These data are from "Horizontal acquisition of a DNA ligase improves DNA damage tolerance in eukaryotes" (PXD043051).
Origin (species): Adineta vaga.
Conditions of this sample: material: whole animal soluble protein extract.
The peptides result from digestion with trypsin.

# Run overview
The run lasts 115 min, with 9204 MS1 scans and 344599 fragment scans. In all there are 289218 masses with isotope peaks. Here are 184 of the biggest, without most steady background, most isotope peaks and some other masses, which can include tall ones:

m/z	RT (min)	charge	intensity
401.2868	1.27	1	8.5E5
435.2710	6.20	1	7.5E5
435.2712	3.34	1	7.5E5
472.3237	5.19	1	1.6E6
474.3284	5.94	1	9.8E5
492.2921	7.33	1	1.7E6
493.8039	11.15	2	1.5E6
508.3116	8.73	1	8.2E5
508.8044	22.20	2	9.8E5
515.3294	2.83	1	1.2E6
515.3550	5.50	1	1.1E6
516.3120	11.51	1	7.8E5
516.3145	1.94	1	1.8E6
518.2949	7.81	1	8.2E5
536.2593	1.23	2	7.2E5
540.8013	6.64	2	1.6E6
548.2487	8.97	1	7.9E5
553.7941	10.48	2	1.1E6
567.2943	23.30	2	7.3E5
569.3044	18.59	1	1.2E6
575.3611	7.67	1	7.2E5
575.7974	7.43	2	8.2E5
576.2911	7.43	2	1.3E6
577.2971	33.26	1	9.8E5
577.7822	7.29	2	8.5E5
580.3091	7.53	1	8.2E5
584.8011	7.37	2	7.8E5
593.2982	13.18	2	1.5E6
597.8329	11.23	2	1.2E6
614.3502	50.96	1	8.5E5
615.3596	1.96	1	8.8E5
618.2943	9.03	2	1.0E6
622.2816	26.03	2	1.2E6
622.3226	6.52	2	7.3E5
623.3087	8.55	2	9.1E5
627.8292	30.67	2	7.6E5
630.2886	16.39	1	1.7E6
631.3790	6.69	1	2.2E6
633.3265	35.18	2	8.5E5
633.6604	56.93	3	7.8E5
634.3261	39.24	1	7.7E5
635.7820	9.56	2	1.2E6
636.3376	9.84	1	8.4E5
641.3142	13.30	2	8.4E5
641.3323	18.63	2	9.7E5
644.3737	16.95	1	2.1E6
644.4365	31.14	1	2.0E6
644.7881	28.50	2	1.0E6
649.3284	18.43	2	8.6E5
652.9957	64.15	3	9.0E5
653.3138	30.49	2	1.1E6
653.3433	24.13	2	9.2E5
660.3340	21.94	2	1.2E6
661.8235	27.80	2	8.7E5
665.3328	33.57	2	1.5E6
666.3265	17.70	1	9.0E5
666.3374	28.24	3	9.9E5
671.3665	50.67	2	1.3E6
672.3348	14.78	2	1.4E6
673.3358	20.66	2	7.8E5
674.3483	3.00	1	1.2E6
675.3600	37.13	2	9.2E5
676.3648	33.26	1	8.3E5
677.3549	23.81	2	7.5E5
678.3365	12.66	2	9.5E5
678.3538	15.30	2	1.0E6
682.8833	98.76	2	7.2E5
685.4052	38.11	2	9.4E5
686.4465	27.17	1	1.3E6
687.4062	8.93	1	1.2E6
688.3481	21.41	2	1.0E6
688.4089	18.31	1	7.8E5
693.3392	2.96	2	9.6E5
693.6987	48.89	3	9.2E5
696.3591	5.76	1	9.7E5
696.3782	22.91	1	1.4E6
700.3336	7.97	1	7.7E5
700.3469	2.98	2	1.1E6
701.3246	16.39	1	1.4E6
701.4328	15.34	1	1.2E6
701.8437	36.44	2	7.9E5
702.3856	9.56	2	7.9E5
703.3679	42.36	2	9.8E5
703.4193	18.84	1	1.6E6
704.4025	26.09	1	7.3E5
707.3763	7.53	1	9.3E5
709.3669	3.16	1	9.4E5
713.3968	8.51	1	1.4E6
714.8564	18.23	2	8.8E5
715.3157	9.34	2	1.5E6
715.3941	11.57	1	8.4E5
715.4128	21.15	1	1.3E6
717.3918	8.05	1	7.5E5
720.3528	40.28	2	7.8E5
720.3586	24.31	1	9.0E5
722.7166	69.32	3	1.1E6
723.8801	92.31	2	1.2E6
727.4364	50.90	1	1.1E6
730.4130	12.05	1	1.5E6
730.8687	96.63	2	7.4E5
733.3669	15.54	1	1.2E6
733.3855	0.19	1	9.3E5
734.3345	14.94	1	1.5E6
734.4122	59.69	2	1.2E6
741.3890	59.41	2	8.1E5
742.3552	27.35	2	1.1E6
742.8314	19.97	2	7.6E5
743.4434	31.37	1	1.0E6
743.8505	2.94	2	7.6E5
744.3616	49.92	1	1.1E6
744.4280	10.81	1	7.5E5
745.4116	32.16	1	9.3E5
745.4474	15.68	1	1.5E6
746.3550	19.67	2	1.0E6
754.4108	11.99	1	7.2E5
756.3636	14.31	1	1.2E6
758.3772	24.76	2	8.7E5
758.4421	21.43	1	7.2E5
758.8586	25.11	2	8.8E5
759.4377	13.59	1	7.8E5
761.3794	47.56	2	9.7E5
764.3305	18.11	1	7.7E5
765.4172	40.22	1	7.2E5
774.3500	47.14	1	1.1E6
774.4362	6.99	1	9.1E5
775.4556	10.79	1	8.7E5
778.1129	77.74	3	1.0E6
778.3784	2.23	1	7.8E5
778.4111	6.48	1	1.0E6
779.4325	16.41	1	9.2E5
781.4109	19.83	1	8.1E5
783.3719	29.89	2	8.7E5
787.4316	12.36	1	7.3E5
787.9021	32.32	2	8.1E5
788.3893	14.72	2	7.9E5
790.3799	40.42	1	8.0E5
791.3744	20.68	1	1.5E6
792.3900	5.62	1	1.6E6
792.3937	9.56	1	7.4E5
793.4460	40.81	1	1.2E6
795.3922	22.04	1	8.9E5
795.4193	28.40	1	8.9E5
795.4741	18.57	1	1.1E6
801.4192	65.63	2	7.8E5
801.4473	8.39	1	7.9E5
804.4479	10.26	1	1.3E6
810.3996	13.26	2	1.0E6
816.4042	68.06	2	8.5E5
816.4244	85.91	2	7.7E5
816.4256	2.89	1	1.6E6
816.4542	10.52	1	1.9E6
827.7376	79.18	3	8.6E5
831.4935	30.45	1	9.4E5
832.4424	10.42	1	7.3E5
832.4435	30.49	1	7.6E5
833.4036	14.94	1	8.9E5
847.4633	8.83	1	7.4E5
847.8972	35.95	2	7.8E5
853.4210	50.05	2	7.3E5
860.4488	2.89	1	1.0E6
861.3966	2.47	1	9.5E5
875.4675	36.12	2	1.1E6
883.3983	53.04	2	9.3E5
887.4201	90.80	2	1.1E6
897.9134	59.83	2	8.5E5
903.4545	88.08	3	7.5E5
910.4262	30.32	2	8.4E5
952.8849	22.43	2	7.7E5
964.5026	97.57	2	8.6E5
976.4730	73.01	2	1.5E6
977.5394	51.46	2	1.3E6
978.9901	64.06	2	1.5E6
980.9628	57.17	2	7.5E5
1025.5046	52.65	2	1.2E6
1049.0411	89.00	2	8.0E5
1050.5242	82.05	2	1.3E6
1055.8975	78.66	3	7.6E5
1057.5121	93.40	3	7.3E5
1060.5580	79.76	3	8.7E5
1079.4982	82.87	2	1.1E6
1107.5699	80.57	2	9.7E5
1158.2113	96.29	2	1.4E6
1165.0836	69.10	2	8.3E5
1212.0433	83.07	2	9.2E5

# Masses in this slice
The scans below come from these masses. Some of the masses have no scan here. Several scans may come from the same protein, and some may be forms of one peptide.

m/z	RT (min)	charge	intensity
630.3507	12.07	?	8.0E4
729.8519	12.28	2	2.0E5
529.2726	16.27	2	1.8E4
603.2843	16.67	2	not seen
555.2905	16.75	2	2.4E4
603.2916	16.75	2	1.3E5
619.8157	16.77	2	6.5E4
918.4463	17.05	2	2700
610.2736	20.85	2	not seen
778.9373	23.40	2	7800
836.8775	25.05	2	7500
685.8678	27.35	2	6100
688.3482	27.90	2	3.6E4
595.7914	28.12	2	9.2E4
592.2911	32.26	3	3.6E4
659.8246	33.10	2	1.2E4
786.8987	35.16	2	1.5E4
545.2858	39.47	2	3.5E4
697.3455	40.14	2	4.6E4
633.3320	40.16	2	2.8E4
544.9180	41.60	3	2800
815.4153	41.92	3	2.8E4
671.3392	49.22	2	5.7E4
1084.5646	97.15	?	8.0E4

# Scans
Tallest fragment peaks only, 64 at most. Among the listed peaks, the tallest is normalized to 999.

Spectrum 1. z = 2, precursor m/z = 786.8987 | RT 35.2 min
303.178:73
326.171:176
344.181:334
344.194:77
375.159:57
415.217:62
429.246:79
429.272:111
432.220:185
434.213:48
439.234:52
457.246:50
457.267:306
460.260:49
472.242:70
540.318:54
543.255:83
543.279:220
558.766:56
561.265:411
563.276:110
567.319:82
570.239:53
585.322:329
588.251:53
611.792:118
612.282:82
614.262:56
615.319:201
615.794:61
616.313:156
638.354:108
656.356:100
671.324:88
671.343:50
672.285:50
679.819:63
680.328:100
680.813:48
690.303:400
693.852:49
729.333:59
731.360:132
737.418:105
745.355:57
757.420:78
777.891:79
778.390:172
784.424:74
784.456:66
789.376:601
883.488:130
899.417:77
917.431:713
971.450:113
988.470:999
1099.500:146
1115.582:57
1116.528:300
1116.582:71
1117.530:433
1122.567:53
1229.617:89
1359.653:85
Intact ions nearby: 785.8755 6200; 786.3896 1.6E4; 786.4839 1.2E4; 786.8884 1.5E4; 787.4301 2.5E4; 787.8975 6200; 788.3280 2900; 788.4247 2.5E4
Fragment annotation: y2 at 303.178; b3-H2O at 326.171; b3 at 344.181; a4 at 429.272; y3 at 432.220; b4 at 457.267; int(TELQ) at 472.242; y4-H2O at 543.255; y9++ at 558.766; y4 at 561.265; b5-H2O at 567.319; b5 at 585.322; y10++ at 615.319; b6-H2O at 638.354; b6 at 656.356; y11-NH3++ at 671.324; y5-H2O at 672.285; y11++ at 679.819; y5 at 690.303; p-H2O++ at 777.891; p-NH3++ at 778.390; b7 at 784.424; y6 at 789.376; b8 at 883.488; y7-H2O at 899.417; y7 at 917.431; y8-NH3 at 971.450; y8 at 988.470; y9-NH3 at 1099.500; y9 at 1116.528; y10 at 1229.617
Assignment: ITELQAQVEEEQR (99%)
Protein: a variant or close relative of Myosin heavy chain (EDS130_LOCUS17796, A0A814KYG7, Adineta ricciae)

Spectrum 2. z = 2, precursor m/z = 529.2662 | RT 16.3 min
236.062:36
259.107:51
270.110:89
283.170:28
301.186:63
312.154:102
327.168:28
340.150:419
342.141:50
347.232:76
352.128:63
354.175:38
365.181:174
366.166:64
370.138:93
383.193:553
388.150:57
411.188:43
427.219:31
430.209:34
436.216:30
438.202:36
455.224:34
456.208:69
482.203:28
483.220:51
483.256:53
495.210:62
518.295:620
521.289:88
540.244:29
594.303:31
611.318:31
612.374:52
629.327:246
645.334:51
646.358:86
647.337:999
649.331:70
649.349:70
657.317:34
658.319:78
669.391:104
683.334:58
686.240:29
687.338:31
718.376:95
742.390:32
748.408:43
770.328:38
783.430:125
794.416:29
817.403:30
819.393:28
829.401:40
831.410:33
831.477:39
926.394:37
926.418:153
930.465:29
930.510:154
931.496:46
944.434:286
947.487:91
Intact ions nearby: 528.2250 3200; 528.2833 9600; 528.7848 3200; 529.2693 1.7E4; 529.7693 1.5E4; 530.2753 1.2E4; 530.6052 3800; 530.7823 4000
Fragment annotation: int(GNS) at 259.107; a3 at 312.154; b3 at 340.150; y3 at 347.232; a4 at 383.193; int(EGNS) at 388.150; b4 at 411.188; y5 at 518.295; y6-H2O at 629.327; y6 at 647.337; y7 at 718.376; y8 at 829.401; y9-H2O at 926.418; y9 at 944.434
Assignment: LDE(-18.01)AEGNSLK (60%); alternatively LD(-18.01)EAEGNSLK (30%)
Same sequence; the site is what is uncertain.
Protein: a variant or close relative of Myosin heavy chain (EDS130_LOCUS17796, A0A814KYG7, Adineta ricciae)

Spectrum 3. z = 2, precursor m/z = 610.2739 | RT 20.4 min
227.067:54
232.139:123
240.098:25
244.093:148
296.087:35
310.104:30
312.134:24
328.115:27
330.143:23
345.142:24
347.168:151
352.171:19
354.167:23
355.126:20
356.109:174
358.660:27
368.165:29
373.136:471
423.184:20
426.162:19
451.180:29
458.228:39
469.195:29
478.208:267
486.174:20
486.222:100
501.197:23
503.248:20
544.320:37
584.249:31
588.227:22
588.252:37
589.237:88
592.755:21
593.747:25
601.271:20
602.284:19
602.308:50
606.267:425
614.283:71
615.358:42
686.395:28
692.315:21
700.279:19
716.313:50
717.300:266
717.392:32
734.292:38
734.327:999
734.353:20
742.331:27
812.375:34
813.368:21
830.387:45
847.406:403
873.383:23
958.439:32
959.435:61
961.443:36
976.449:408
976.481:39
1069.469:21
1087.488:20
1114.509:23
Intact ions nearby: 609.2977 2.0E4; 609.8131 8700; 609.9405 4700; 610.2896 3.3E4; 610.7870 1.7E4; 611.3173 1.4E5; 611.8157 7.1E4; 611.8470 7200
Fragment annotation: b2-NH3 at 227.067; y2 at 232.139; b2 at 244.093; y3-NH3 at 330.143; a3 at 345.142; y3 at 347.168; b3-H2O at 355.126; b3-NH3 at 356.109; y6-H2O++ at 358.660; b3 at 373.136; a4 at 458.228; b4-NH3 at 469.195; y4 at 478.208; b4 at 486.222; y5-H2O at 588.252; y5-NH3 at 589.237; p-H2O++ at 601.271; y5 at 606.267; b5 at 614.283; y6-H2O at 716.313; y6-NH3 at 717.300; y6 at 734.327; b6 at 742.331; y7-NH3 at 830.387; y7 at 847.406; b7 at 873.383; y8-H2O at 958.439; y8-NH3 at 959.435; y8 at 976.449; y9-NH3 at 1087.488
Assignment: DQEIQQMS(+27.99)GR (90%)
Protein: a variant or close relative of Myosin heavy chain (EDS130_LOCUS17796, A0A814KYG7, Adineta ricciae)

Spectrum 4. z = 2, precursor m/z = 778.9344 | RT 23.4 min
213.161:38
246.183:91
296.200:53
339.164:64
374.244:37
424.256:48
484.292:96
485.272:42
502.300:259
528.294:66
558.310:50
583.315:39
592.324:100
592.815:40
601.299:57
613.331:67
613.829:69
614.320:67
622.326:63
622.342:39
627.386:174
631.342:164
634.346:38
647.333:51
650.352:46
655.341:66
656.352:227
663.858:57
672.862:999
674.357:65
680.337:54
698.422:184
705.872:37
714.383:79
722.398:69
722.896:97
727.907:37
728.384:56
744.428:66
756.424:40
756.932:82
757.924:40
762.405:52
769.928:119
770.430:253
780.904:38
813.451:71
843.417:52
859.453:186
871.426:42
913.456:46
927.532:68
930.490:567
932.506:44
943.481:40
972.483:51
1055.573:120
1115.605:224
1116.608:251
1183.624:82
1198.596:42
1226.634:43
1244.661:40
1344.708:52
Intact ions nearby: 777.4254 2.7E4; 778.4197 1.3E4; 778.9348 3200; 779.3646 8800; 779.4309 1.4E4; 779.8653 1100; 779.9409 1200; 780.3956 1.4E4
Fragment annotation: b2 at 213.161; y2 at 246.183; b3-H2O at 296.200; y3 at 374.244; b4-H2O at 424.256; y4-H2O at 484.292; y4-NH3 at 485.272; y4 at 502.300; b9++ at 528.294; y9++ at 558.310; b10-H2O++ at 583.315; b10++ at 592.324; y5-H2O at 613.331; y10-NH3++ at 613.829; y5-NH3 at 614.320; y10++ at 622.342; b5 at 627.386; y5 at 631.342; b11++ at 656.352; y11-H2O++ at 663.858; y11++ at 672.862; b6 at 698.422; y12++ at 722.398; y12++ isotope at 722.896; y6 at 744.428; p-H2O++ at 769.928; p-NH3++ at 770.430; b7 at 813.451; y7 at 859.453; y8-NH3 at 913.456; y8 at 930.490; b9 at 1055.573; y9 at 1115.605; y9 isotope at 1116.608; b10 at 1183.624; y10-NH3 at 1226.634; y11 at 1344.708
Assignment: LVTQK(+57.02)ADLEQQVK (90%)
Protein: a variant or close relative of Myosin heavy chain (EDS130_LOCUS17796, A0A814KYG7, Adineta ricciae)

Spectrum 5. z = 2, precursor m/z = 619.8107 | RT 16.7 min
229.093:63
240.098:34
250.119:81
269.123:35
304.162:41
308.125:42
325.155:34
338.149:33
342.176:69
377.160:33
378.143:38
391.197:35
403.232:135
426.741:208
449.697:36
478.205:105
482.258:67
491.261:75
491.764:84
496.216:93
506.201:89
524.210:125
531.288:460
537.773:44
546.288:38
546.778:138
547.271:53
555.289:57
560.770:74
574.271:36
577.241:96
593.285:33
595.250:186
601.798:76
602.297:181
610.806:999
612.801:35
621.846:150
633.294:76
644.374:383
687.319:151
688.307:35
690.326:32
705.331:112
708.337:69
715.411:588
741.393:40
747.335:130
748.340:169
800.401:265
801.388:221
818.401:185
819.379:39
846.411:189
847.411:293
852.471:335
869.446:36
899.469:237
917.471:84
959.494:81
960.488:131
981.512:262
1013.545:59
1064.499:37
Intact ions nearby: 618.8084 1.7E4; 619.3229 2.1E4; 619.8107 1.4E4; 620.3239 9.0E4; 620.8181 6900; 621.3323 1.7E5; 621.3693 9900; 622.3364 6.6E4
Fragment annotation: b2-H2O at 240.098; y2 at 304.162; int(EHA) at 338.149; y3 at 403.232; y7++ at 426.741; y8-H2O++ at 482.258; y8++ at 491.261; y8++ isotope at 491.764; a4 at 496.216; b4-H2O at 506.201; b4 at 524.210; y4 at 531.288; y9-H2O++ at 546.288; y9-NH3++ at 546.778; y9++ at 555.289; b5-H2O at 577.241; b5 at 595.250; p-H2O++ at 610.806; y5 at 644.374; b6-H2O at 690.326; b6 at 708.337; y6 at 715.411; y7 at 852.471; y8 at 981.512; b9 at 1064.499
Assignment: EQEHALQVER (50%); alternatively EQEHAIQVER (50%)
I/L variants: identical fragment masses.
Protein: a variant or close relative of Myosin heavy chain (EDS130_LOCUS17796, A0A814KYG7, Adineta ricciae)

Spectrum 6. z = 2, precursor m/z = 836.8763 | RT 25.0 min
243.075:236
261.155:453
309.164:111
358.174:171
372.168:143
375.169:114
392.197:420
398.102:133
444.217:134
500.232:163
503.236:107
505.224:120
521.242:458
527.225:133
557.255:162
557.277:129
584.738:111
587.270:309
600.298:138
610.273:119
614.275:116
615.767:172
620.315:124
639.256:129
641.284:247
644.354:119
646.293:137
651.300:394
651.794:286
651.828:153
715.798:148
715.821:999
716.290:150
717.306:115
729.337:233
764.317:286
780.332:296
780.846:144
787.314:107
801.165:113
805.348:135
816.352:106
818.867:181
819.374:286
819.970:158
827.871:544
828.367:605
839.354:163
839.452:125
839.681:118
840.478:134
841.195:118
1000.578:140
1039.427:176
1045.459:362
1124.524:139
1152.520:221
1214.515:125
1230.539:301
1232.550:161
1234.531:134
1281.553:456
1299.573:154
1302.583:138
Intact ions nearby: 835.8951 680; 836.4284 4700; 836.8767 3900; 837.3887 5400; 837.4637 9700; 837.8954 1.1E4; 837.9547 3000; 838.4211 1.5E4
Fragment annotation: none made
Assignment: none found

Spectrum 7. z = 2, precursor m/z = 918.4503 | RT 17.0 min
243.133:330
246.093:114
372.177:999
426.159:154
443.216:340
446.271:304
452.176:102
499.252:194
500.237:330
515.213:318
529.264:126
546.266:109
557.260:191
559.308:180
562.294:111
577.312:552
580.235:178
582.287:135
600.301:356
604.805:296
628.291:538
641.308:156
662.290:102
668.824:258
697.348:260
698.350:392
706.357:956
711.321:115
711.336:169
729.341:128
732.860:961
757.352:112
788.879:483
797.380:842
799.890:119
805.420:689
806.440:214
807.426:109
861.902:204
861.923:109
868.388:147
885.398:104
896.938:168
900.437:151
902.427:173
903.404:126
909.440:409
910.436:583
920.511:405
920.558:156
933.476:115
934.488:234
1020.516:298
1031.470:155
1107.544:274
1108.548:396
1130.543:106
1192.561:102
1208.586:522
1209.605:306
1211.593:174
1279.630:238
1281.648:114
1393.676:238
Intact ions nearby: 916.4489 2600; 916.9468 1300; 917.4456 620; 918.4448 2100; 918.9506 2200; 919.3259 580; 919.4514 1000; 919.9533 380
Fragment annotation: b2 at 243.133; int(MN) at 246.093; b3 at 372.177; b4 at 443.216; y3 at 446.271; b5 at 500.237; a6 at 529.264; b6 at 557.260; y4 at 577.312; a7 at 600.301; y10++ at 604.805; b7 at 628.291; y12++ at 668.824; y13++ at 697.348; y5 at 706.357; b8-H2O at 711.336; b8 at 729.341; y14++ at 732.860; y15-NH3++ at 788.879; y15++ at 797.380; y6 at 805.420; y16++ at 861.902; b10-H2O at 885.398; b10 at 903.404; p-H2O++ at 909.440; y7 at 933.476; y8 at 1020.516; b11 at 1031.470; y9 at 1107.544; b12 at 1130.543; y10 at 1208.586; y11 at 1279.630; y13 at 1393.676
Assignment: LEEAGGATSSQVEMNK(+57.02)K (70%); alternatively anything else (30%)
Protein: a variant or close relative of Myosin heavy chain (EDS130_LOCUS17796, A0A814KYG7, Adineta ricciae), if the peptide is right

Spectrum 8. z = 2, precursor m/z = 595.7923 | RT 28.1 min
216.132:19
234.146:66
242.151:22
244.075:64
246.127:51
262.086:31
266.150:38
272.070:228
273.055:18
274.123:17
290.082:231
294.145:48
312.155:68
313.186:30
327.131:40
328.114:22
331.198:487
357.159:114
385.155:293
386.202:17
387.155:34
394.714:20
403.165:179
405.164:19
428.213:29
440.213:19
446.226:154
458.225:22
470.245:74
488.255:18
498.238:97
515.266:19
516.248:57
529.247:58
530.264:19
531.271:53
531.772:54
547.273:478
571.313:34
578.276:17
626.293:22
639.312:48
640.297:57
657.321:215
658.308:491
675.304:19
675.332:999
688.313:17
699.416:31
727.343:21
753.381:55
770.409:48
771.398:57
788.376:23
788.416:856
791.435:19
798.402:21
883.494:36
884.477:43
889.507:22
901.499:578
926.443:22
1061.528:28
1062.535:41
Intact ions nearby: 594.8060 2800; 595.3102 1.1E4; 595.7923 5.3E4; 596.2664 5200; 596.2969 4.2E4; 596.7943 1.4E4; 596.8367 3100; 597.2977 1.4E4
Fragment annotation: y2-H2O at 216.132; y2 at 234.146; int(C(+57.02)L-CO) at 246.127; a2 at 262.086; b2-H2O at 272.070; int(C(+57.02)L) at 274.123; b2 at 290.082; y3-H2O at 313.186; y3 at 331.198; b3-H2O at 385.155; y7-NH3++ at 386.202; y7++ at 394.714; b3 at 403.165; y4-NH3 at 428.213; int(IE(+14.02)SN) at 458.225; a4 at 488.255; b4-H2O at 498.238; b4 at 516.248; int(C(+57.02)LIE(+14.02)) at 530.264; y9++ at 531.271; y9++ isotope at 531.772; y6-H2O at 657.321; y6-NH3 at 658.308; y6 at 675.332; y7-H2O at 770.409; y7-NH3 at 771.398; y7 at 788.416; y8-H2O at 883.494; y8-NH3 at 884.477; y8 at 901.499; y9 at 1061.528
Assignment: EC(+57.02)LIE(+14.02)SNPSK (90%)
Protein: a variant or close relative of Myosin heavy chain (EDS130_LOCUS17796, A0A814KYG7, Adineta ricciae)

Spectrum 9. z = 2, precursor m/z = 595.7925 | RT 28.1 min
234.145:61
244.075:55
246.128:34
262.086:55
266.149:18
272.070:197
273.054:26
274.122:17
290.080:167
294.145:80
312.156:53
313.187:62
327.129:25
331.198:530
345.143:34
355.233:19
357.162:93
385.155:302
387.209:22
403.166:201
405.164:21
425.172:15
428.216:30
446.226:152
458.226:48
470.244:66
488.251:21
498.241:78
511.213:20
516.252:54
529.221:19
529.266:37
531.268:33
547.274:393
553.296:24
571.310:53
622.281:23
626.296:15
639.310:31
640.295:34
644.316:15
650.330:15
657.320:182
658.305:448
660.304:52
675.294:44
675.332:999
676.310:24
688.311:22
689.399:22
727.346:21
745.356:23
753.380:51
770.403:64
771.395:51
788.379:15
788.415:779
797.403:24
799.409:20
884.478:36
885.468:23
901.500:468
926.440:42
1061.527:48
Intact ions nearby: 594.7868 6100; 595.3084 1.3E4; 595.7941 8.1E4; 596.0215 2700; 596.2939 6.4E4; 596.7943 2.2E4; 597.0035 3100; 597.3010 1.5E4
Same precursor as scan 8 and at about the same time. Recurring here: scan 8's b4, y2, y3, y6, y7, y8, y9 and y9++.
Fragment annotation: y2 at 234.145; int(C(+57.02)L-CO) at 246.128; a2 at 262.086; b2-H2O at 272.070; int(C(+57.02)L) at 274.122; b2 at 290.080; y3-H2O at 313.187; int(E(+14.02)SN-H2O) at 327.129; y3 at 331.198; int(E(+14.02)SN) at 345.143; b3-H2O at 385.155; int(C(+57.02)LI) at 387.209; b3 at 403.166; y4-NH3 at 428.216; int(IE(+14.02)SN) at 458.226; a4 at 488.251; b4-H2O at 498.241; b4 at 516.252; y9++ at 531.268; y6-H2O at 657.320; y6-NH3 at 658.305; y6 at 675.332; y7-H2O at 770.403; y7-NH3 at 771.395; y7 at 788.415; y8-NH3 at 884.478; y8 at 901.500; y9 at 1061.527
Assignment: EC(+57.02)LIE(+14.02)SNPSK (80%); alternatively anything else (20%)
Protein: a variant or close relative of Myosin heavy chain (EDS130_LOCUS17796, A0A814KYG7, Adineta ricciae), if the peptide is right

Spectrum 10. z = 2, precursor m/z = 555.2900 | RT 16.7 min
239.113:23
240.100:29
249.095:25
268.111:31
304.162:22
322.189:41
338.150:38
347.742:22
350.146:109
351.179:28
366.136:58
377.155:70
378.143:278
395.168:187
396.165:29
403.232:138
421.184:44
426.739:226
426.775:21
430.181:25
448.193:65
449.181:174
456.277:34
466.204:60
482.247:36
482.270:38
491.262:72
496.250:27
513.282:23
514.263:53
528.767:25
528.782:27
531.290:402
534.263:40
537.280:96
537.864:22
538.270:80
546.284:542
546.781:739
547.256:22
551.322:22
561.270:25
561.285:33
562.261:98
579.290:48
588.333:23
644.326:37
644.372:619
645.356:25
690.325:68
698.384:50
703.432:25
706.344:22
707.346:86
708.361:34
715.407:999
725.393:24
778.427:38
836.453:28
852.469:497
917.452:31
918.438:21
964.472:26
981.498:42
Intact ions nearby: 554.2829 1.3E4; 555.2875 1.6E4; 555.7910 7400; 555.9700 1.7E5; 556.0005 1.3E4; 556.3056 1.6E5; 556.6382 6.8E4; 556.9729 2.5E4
Fragment annotation: b2-H2O at 240.100; y2 at 304.162; int(HAL) at 322.189; b3-H2O at 377.155; b3-NH3 at 378.143; b3 at 395.168; y3 at 403.232; y7++ at 426.739; b4-H2O at 448.193; b4-NH3 at 449.181; b4 at 466.204; y8-H2O++ at 482.247; y8++ at 491.262; y4-H2O at 513.282; y4-NH3 at 514.263; y4 at 531.290; p-H2O++ at 546.284; p-NH3++ at 546.781; b5-H2O at 561.285; b5-NH3 at 562.261; b5 at 579.290; y5 at 644.372; b6-NH3 at 690.325; y6-NH3 at 698.384; b6 at 707.346; y6 at 715.407; y7 at 852.469; b8-H2O at 917.452; b8-NH3 at 918.438; y8-NH3 at 964.472; y8 at 981.498
Assignment: QEHALQVER (50%); alternatively QEHAIQVER (50%)
I/L variants: identical fragment masses.
Protein: a variant or close relative of Myosin heavy chain (EDS130_LOCUS17796, A0A814KYG7, Adineta ricciae)

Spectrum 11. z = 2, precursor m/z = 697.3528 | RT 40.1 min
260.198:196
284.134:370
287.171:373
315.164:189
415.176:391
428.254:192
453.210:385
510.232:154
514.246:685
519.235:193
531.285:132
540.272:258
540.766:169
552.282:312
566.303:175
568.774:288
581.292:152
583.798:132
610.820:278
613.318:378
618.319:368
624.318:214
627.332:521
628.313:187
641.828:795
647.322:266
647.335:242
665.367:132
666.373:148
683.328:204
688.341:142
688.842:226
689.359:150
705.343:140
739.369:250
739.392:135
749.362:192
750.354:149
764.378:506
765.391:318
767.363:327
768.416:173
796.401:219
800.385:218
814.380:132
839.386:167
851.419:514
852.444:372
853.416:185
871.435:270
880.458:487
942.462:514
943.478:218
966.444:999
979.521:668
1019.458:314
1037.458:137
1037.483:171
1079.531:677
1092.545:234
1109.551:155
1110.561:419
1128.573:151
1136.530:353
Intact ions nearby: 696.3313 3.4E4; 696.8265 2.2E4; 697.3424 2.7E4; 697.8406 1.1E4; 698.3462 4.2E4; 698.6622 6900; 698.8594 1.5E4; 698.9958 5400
Fragment annotation: y2 at 284.134; a4 at 287.171; b4 at 315.164; y3 at 415.176; b5 at 428.254; int(LDSH) at 453.210; y4 at 514.246; y9++ at 540.272; y10-NH3++ at 581.292; y11++ at 618.319; b12++ at 624.318; y5 at 627.332; p-H2O++ at 688.341; p-NH3++ at 688.842; a8 at 739.369; b8-H2O at 749.362; y6 at 764.378; b8 at 767.363; y7 at 851.419; b9 at 880.458; y8 at 966.444; b10 at 979.521; y9 at 1079.531; b11-H2O at 1092.545; b11 at 1110.561
Assignment: TGGVLDSHLVMHQ (99%)
Protein: a variant or close relative of Myosin heavy chain (EDS130_LOCUS17796, A0A814KYG7, Adineta ricciae)

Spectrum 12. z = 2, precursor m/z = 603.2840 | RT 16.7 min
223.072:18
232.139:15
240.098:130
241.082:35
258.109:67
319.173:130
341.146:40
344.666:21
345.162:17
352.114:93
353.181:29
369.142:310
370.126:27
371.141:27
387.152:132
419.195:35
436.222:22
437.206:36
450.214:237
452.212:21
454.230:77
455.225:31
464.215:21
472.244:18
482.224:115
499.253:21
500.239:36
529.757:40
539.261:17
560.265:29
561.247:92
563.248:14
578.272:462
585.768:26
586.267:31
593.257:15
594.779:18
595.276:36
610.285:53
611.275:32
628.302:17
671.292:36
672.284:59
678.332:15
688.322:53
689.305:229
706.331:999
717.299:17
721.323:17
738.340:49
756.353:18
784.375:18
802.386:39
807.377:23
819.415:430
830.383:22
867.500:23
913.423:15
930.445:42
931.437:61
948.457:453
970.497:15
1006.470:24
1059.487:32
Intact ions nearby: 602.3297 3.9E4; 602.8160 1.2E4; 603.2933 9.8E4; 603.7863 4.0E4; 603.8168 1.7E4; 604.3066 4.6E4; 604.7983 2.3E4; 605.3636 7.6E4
Fragment annotation: none made
Assignment: unassigned

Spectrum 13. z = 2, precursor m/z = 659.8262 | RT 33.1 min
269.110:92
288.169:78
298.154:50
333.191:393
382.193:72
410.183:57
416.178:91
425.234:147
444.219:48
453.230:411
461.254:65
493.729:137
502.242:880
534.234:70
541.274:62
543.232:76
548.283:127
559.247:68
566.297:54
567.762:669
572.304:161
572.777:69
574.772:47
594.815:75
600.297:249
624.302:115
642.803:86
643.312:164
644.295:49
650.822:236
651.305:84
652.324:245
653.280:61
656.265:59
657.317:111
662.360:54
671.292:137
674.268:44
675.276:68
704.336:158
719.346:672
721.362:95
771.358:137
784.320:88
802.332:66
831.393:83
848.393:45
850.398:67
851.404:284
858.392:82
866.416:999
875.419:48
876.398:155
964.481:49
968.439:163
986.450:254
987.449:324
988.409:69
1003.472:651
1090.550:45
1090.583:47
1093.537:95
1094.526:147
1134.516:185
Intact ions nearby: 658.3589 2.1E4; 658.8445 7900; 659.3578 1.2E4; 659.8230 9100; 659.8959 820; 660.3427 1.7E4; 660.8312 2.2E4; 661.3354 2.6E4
Fragment annotation: b3-H2O at 298.154; y2 at 333.191; int(IMH) at 382.193; a4 at 425.234; y3-NH3 at 444.219; b4 at 453.230; y3 at 461.254; b9++ at 493.729; y8++ at 502.242; y4 at 548.283; y9-NH3++ at 559.247; y9++ at 567.762; a5 at 572.304; b5 at 600.297; y10++ at 624.302; p-H2O++ at 650.822; p-NH3++ at 651.305; b6 at 657.317; y6 at 719.346; b7 at 771.358; b8 at 858.392; y7 at 866.416; b9-H2O at 968.439; b9 at 986.450; y8 at 1003.472; y9 at 1134.516
Assignment: AIMHFGNSQWK (99%)
Protein: a variant or close relative of Myosin heavy chain (EDS130_LOCUS17796, A0A814KYG7, Adineta ricciae)

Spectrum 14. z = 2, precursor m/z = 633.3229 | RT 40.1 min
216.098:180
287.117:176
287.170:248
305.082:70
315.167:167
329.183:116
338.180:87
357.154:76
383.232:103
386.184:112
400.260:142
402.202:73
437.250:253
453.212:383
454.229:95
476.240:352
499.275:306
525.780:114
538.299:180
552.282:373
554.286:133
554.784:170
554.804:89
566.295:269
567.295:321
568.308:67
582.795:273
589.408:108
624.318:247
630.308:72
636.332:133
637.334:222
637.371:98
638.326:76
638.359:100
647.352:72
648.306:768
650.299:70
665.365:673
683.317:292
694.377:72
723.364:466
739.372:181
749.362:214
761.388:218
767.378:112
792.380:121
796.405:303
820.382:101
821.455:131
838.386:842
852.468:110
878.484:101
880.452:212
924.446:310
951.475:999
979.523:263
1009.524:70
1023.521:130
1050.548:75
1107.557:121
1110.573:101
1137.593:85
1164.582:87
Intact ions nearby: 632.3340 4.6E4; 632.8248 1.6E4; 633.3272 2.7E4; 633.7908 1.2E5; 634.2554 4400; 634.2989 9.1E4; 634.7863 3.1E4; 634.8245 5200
Relative to scan 11, the neutral mass is about 128.06 Da lighter. The peaks in common include that scan's b4, b8, b9, b10 and b11. Moved by the same mass: scan 11's y3 to 287.117 (y2 here), y4 to 386.184 (y3 here), y5 to 499.275 (y4 here), y6 to 636.332 (y5 here), y7 to 723.364 (y6 here).
Fragment annotation: b3 at 216.098; y2 at 287.117; a4 at 287.170; b4 at 315.167; int(SHL) at 338.180; y3 at 386.184; int(SHLV) at 437.250; int(LDSH) at 453.212; y8++ at 476.240; y4 at 499.275; y9++ at 525.780; y10++ at 554.286; y10++ isotope at 554.784; y11++ at 582.795; p-H2O++ at 624.318; b7 at 630.308; y5 at 636.332; y6 at 723.364; a8 at 739.372; b8-H2O at 749.362; b8 at 767.378; y7-H2O at 820.382; y7 at 838.386; b9 at 880.452; y8 at 951.475; b10 at 979.523; y9 at 1050.548; y10 at 1107.557; b11 at 1110.573; y11 at 1164.582
Assignment: TGGVLDSHLVMH (99%)
Protein: a variant or close relative of Myosin heavy chain (EDS130_LOCUS17796, A0A814KYG7, Adineta ricciae)

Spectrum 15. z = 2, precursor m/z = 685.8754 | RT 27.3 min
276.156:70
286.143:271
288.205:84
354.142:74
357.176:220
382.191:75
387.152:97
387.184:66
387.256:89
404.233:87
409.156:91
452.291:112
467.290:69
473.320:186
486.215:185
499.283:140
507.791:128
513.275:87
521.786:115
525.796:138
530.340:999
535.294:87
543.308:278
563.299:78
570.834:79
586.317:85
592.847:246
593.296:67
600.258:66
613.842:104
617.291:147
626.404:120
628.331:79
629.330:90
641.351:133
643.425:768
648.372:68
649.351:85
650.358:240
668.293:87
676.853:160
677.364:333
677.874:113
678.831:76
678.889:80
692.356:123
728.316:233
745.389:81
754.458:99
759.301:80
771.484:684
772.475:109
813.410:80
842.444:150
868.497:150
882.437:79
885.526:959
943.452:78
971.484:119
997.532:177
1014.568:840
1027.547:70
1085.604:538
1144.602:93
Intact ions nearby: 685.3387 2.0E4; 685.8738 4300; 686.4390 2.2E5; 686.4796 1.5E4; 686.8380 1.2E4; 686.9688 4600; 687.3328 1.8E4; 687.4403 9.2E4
Fragment annotation: b3 at 286.143; y2 at 288.205; b4 at 357.176; y3 at 473.320; b5 at 486.215; y8-NH3++ at 499.283; y8++ at 507.791; y4 at 530.340; y9++ at 543.308; y10++ at 592.847; b6 at 600.258; y5-NH3 at 626.404; y11-H2O++ at 641.351; y5 at 643.425; y11++ at 650.358; p-NH3++ at 677.364; b7 at 728.316; y6-NH3 at 754.458; y6 at 771.484; y7-NH3 at 868.497; y7 at 885.526; y8-NH3 at 997.532; y8 at 1014.568; y9 at 1085.604
Assignment: ADVAENQLGK(+57.02)LR (90%)
Protein: a variant or close relative of Myosin heavy chain (EDS130_LOCUS17796, A0A814KYG7, Adineta ricciae)

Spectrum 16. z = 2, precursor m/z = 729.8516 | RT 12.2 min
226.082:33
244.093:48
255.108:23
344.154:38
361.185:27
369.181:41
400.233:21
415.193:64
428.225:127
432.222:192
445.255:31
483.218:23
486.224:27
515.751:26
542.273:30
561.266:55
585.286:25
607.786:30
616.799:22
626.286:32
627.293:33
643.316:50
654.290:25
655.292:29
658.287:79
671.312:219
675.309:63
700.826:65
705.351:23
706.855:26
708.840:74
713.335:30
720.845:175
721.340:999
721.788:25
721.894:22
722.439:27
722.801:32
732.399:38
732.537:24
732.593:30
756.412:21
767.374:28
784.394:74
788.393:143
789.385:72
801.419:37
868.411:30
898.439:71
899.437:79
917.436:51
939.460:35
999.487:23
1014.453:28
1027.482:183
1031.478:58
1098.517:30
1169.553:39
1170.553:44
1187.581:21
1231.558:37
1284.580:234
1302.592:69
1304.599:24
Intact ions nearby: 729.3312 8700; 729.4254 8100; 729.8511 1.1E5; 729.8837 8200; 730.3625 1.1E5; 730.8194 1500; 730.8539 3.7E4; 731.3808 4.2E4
Fragment annotation: int(EN-H2O) at 226.082; int(EN) at 244.093; y3-NH3 at 344.154; y3 at 361.185; y4-NH3 at 415.193; b4 at 428.225; y4 at 432.222; int(ENEL) at 486.224; y5 at 561.266; b11++ at 585.286; b6-NH3 at 654.290; y6-NH3 at 658.287; b6 at 671.312; y6 at 675.309; p-H2O++ at 720.845; p-NH3++ at 721.340; b7-NH3 at 767.374; b7 at 784.394; y7 at 788.393; b8 at 898.439; y8-H2O at 899.437; y8 at 917.436; a9 at 999.487; y9-NH3 at 1014.453; b9 at 1027.482; y9 at 1031.478; b10 at 1098.517; b11 at 1169.553; b11 isotope at 1170.553; y11 at 1231.558; b12 at 1284.580; y12 at 1302.592
Assignment: (+27.99)-KAAENELNEAADR (85%); alternatively K(+27.99)AAENELNEAADR (5%)
Same sequence; the site is what is uncertain.
Protein: a variant or close relative of Myosin heavy chain (EDS130_LOCUS17796, A0A814KYG7, Adineta ricciae)

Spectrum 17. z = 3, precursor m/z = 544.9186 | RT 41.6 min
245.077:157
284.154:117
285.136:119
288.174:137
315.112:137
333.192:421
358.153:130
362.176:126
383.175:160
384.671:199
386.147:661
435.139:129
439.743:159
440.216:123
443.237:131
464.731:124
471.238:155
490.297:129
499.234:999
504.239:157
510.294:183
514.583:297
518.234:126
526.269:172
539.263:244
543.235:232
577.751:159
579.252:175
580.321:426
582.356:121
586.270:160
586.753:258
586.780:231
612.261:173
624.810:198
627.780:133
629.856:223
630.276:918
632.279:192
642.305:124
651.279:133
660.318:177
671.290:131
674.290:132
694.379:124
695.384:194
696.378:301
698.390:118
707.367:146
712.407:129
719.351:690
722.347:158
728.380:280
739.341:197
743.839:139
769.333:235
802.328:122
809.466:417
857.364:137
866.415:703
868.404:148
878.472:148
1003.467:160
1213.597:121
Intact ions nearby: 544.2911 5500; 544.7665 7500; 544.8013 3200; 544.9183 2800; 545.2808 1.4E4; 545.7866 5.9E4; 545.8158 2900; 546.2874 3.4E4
Relative to scan 13, the neutral mass is about 314.10 Da heavier. Shared peaks include scan 13's y2, y6, y7 and y8.
Fragment annotation: b3 at 315.112; y2 at 333.192; a4 at 358.153; b4 at 386.147; y11+++ at 440.216; y3-H2O at 443.237; a5 at 471.238; b5 at 499.234; b10++ at 543.235; b11-H2O++ at 577.751; b11++ at 586.753; b6-H2O at 612.261; b6 at 630.276; y6 at 719.351; y7 at 866.415; y8 at 1003.467
Assignment: C(+57.02)T(-18.01)AAIMHFGNSQWK (85%); alternatively anything else (15%)
Protein: a variant or close relative of Myosin heavy chain (EDS130_LOCUS17796, A0A814KYG7, Adineta ricciae)

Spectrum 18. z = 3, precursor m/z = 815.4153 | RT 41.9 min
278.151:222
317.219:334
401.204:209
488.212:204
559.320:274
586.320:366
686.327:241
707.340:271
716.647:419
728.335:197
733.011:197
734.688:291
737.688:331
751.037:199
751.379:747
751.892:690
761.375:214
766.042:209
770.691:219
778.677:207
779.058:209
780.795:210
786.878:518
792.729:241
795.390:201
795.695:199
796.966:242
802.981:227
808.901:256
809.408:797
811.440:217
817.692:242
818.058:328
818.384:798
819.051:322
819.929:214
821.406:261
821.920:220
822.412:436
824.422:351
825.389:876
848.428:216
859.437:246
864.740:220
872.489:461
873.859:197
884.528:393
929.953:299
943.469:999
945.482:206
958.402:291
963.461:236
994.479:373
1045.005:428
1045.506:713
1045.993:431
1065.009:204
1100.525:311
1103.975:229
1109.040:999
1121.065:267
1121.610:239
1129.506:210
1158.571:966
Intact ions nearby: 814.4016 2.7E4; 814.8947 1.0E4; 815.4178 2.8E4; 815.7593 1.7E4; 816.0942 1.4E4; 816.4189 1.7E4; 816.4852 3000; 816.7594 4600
Fragment annotation: y3 at 317.219; y5 at 559.320; b5 at 586.320; y14++ at 751.379; b14++ at 786.878; y15++ at 808.901; p-H2O+++ at 809.408; y8 at 872.489; y17++ at 929.953; b8 at 943.469; y18++ at 994.479; y19++ at 1045.005; y19++ isotope at 1045.506; y20-NH3++ at 1100.525; y20++ at 1109.040; b20++ at 1121.065; y21++ at 1158.571
Assignment: KVQTELEDSAERADLAENQLGK (85%); alternatively anything else (15%)

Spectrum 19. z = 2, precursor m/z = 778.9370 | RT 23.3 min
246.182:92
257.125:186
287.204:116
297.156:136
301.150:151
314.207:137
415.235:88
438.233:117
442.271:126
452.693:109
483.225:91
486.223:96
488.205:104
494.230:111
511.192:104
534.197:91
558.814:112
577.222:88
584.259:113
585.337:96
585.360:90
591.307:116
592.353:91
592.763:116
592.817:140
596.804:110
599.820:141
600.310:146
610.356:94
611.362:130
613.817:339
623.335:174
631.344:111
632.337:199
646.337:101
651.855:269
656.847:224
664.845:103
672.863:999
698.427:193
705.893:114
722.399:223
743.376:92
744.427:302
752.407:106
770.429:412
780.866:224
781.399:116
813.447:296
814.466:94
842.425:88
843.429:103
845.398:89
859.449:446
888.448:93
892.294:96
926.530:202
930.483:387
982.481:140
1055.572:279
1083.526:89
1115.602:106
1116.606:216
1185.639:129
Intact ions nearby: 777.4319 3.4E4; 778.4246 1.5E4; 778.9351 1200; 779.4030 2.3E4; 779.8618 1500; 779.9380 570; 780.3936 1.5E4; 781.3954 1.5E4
Same precursor as scan 4 and at about the same time. Recurring here: that scan's y2, y5, y6, y7, y8, y9, y11++ and y12++.
Fragment annotation: y2 at 246.182; int(QQ) at 257.125; b3 at 314.207; b4 at 442.271; int(DLEQ) at 486.223; b5-NH3 at 610.356; y10-NH3++ at 613.817; y5 at 631.344; y11++ at 672.863; b6 at 698.427; b12++ at 705.893; y12++ at 722.399; y6 at 744.427; p-NH3++ at 770.429; b7 at 813.447; y7-NH3 at 842.425; y7 at 859.449; b8 at 926.530; y8 at 930.483; b9 at 1055.572; y9 at 1115.602
Assignment: LVTQK(+57.02)ADLEQQVK (90%)
Protein: a variant or close relative of Myosin heavy chain (EDS130_LOCUS17796, A0A814KYG7, Adineta ricciae)

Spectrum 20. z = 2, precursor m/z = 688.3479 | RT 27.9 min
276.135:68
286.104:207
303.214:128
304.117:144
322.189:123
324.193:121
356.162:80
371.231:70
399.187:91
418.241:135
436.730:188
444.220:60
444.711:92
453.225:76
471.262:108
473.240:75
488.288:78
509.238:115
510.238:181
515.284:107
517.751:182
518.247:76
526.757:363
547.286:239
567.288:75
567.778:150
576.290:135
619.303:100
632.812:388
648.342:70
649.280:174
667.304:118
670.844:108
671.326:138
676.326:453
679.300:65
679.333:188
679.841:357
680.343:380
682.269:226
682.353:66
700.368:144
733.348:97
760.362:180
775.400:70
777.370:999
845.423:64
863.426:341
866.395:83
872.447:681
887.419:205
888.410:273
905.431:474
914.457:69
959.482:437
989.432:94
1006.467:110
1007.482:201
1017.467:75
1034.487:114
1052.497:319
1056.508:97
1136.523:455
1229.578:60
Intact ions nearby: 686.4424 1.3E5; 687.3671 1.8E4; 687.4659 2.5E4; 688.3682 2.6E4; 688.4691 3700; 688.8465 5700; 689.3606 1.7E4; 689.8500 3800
Fragment annotation: int(FQ) at 276.135; y2 at 303.214; b3 at 324.193; y3 at 418.241; y7-H2O++ at 444.220; y7-NH3++ at 444.711; y7++ at 453.225; b4 at 471.262; int(LVFQ) at 488.288; y8-H2O++ at 517.751; y8-NH3++ at 518.247; y8++ at 526.757; y4 at 547.286; y9-H2O++ at 567.288; y9-NH3++ at 567.778; y9++ at 576.290; y5 at 676.326; p-H2O++ at 679.333; p-NH3++ at 679.841; p-NH3++ isotope at 680.343; b6-H2O at 682.353; b6 at 700.368; y6-NH3 at 760.362; y6 at 777.370; y7-H2O at 887.419; y7-NH3 at 888.410; y7 at 905.431; y8-H2O at 1034.487; y8 at 1052.497; b10 at 1229.578
Assignment: (-18.01)-ELVFQTEEDRK (70%); alternatively anything else (30%)
Protein: a variant or close relative of Myosin heavy chain (EDS130_LOCUS17796, A0A814KYG7, Adineta ricciae), if the peptide is right

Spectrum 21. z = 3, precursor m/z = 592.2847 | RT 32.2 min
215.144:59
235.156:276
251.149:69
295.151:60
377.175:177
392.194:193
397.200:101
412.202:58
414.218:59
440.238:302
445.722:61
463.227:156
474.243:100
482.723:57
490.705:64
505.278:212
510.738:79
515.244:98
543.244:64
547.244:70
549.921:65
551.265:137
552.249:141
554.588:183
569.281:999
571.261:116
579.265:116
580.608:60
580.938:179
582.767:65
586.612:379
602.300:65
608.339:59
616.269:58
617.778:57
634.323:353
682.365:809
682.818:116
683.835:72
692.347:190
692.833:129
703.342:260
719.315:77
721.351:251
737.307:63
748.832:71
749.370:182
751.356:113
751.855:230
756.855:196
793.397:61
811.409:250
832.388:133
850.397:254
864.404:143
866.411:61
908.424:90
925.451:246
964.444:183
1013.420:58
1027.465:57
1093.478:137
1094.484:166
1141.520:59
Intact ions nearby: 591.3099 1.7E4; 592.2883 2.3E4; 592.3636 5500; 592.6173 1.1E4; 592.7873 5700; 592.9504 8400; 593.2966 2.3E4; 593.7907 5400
Fragment annotation: none made
Assignment: unknown

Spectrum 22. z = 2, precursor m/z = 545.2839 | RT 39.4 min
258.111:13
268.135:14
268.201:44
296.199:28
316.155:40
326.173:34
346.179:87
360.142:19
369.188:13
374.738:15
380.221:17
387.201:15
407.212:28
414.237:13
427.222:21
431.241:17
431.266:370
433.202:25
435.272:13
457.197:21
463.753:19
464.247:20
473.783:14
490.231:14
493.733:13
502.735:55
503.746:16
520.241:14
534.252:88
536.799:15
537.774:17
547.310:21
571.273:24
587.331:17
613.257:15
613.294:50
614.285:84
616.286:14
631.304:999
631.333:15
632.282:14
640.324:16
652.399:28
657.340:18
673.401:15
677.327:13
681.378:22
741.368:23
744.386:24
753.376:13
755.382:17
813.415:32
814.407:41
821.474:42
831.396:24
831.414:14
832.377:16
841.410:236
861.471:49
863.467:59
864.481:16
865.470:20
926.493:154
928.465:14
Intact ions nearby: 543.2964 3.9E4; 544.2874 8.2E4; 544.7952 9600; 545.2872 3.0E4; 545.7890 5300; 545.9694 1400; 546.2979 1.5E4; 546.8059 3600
Fragment annotation: int(LS(-18.01)L) at 296.199; y5++ at 316.155; b3 at 346.179; int(TEE) at 360.142; y7++ at 407.212; y3 at 433.202; y8++ at 463.753; y4 at 534.252; y5-H2O at 613.294; y5-NH3 at 614.285; y5 at 631.304; y6 at 744.386; y7 at 813.415; y8 at 926.493
Assignment: YLS(-18.01)LPTEER (80%); alternatively anything else (20%)
Protein: a variant or close relative of Myosin heavy chain (EDS130_LOCUS17796, A0A814KYG7, Adineta ricciae), if the peptide is right

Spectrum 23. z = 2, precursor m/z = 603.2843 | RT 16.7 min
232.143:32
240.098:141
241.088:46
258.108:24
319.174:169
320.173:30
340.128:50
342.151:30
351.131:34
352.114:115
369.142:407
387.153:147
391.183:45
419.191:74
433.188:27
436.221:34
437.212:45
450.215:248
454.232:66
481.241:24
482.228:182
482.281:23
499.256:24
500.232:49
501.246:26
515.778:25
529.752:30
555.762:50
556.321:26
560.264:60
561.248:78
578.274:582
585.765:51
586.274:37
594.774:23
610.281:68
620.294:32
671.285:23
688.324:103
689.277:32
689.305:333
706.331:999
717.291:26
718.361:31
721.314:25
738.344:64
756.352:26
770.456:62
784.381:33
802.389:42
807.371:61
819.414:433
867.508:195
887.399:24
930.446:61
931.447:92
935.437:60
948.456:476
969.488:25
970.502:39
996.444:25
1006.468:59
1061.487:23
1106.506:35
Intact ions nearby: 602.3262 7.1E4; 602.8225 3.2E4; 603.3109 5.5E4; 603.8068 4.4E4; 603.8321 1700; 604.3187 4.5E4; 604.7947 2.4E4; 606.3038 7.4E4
Fragment annotation: none made
Assignment: no reliable match

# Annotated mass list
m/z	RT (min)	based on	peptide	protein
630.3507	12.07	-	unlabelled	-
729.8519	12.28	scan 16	(+27.99)-KAAENELNEAADR (site uncertain)	a variant or close relative of Myosin heavy chain (A0A814KYG7)
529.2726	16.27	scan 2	LDE(-18.01)AEGNSLK (site uncertain)	a variant or close relative of Myosin heavy chain (A0A814KYG7)
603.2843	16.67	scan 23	unlabelled	-
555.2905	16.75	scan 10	QEHALQVER (I or L uncertain)	a variant or close relative of Myosin heavy chain (A0A814KYG7)
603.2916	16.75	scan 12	unlabelled	-
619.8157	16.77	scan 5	EQEHALQVER (I or L uncertain)	a variant or close relative of Myosin heavy chain (A0A814KYG7)
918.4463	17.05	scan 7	LEEAGGATSSQVEMNK(+57.02)K (uncertain)	a variant or close relative of Myosin heavy chain (A0A814KYG7), if the peptide is right
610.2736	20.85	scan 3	DQEIQQMS(+27.99)GR	a variant or close relative of Myosin heavy chain (A0A814KYG7)
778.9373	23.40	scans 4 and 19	LVTQK(+57.02)ADLEQQVK	a variant or close relative of Myosin heavy chain (A0A814KYG7)
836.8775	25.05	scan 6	unlabelled	-
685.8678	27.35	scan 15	ADVAENQLGK(+57.02)LR	a variant or close relative of Myosin heavy chain (A0A814KYG7)
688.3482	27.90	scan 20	(-18.01)-ELVFQTEEDRK (uncertain)	a variant or close relative of Myosin heavy chain (A0A814KYG7), if the peptide is right
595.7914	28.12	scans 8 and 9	EC(+57.02)LIE(+14.02)SNPSK	a variant or close relative of Myosin heavy chain (A0A814KYG7)
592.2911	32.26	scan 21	unlabelled	-
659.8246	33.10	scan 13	AIMHFGNSQWK	a variant or close relative of Myosin heavy chain (A0A814KYG7)
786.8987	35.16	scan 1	ITELQAQVEEEQR	a variant or close relative of Myosin heavy chain (A0A814KYG7)
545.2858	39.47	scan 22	YLS(-18.01)LPTEER (uncertain)	a variant or close relative of Myosin heavy chain (A0A814KYG7), if the peptide is right
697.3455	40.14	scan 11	TGGVLDSHLVMHQ	a variant or close relative of Myosin heavy chain (A0A814KYG7)
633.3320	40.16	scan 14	TGGVLDSHLVMH	a variant or close relative of Myosin heavy chain (A0A814KYG7)
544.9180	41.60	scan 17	C(+57.02)T(-18.01)AAIMHFGNSQWK	a variant or close relative of Myosin heavy chain (A0A814KYG7)
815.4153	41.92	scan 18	KVQTELEDSAERADLAENQLGK	-
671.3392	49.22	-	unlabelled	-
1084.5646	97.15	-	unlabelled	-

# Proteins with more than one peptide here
- Scans 1, 2, 3, 4, 5, 8, 10, 11, 13, 14, 15, 16, 17 and 19: 13 peptides of Myosin heavy chain (EDS130_LOCUS17796, A0A814KYG7, Adineta ricciae) or of its close relatives. Scans 7, 9, 20 and 22 may belong here too.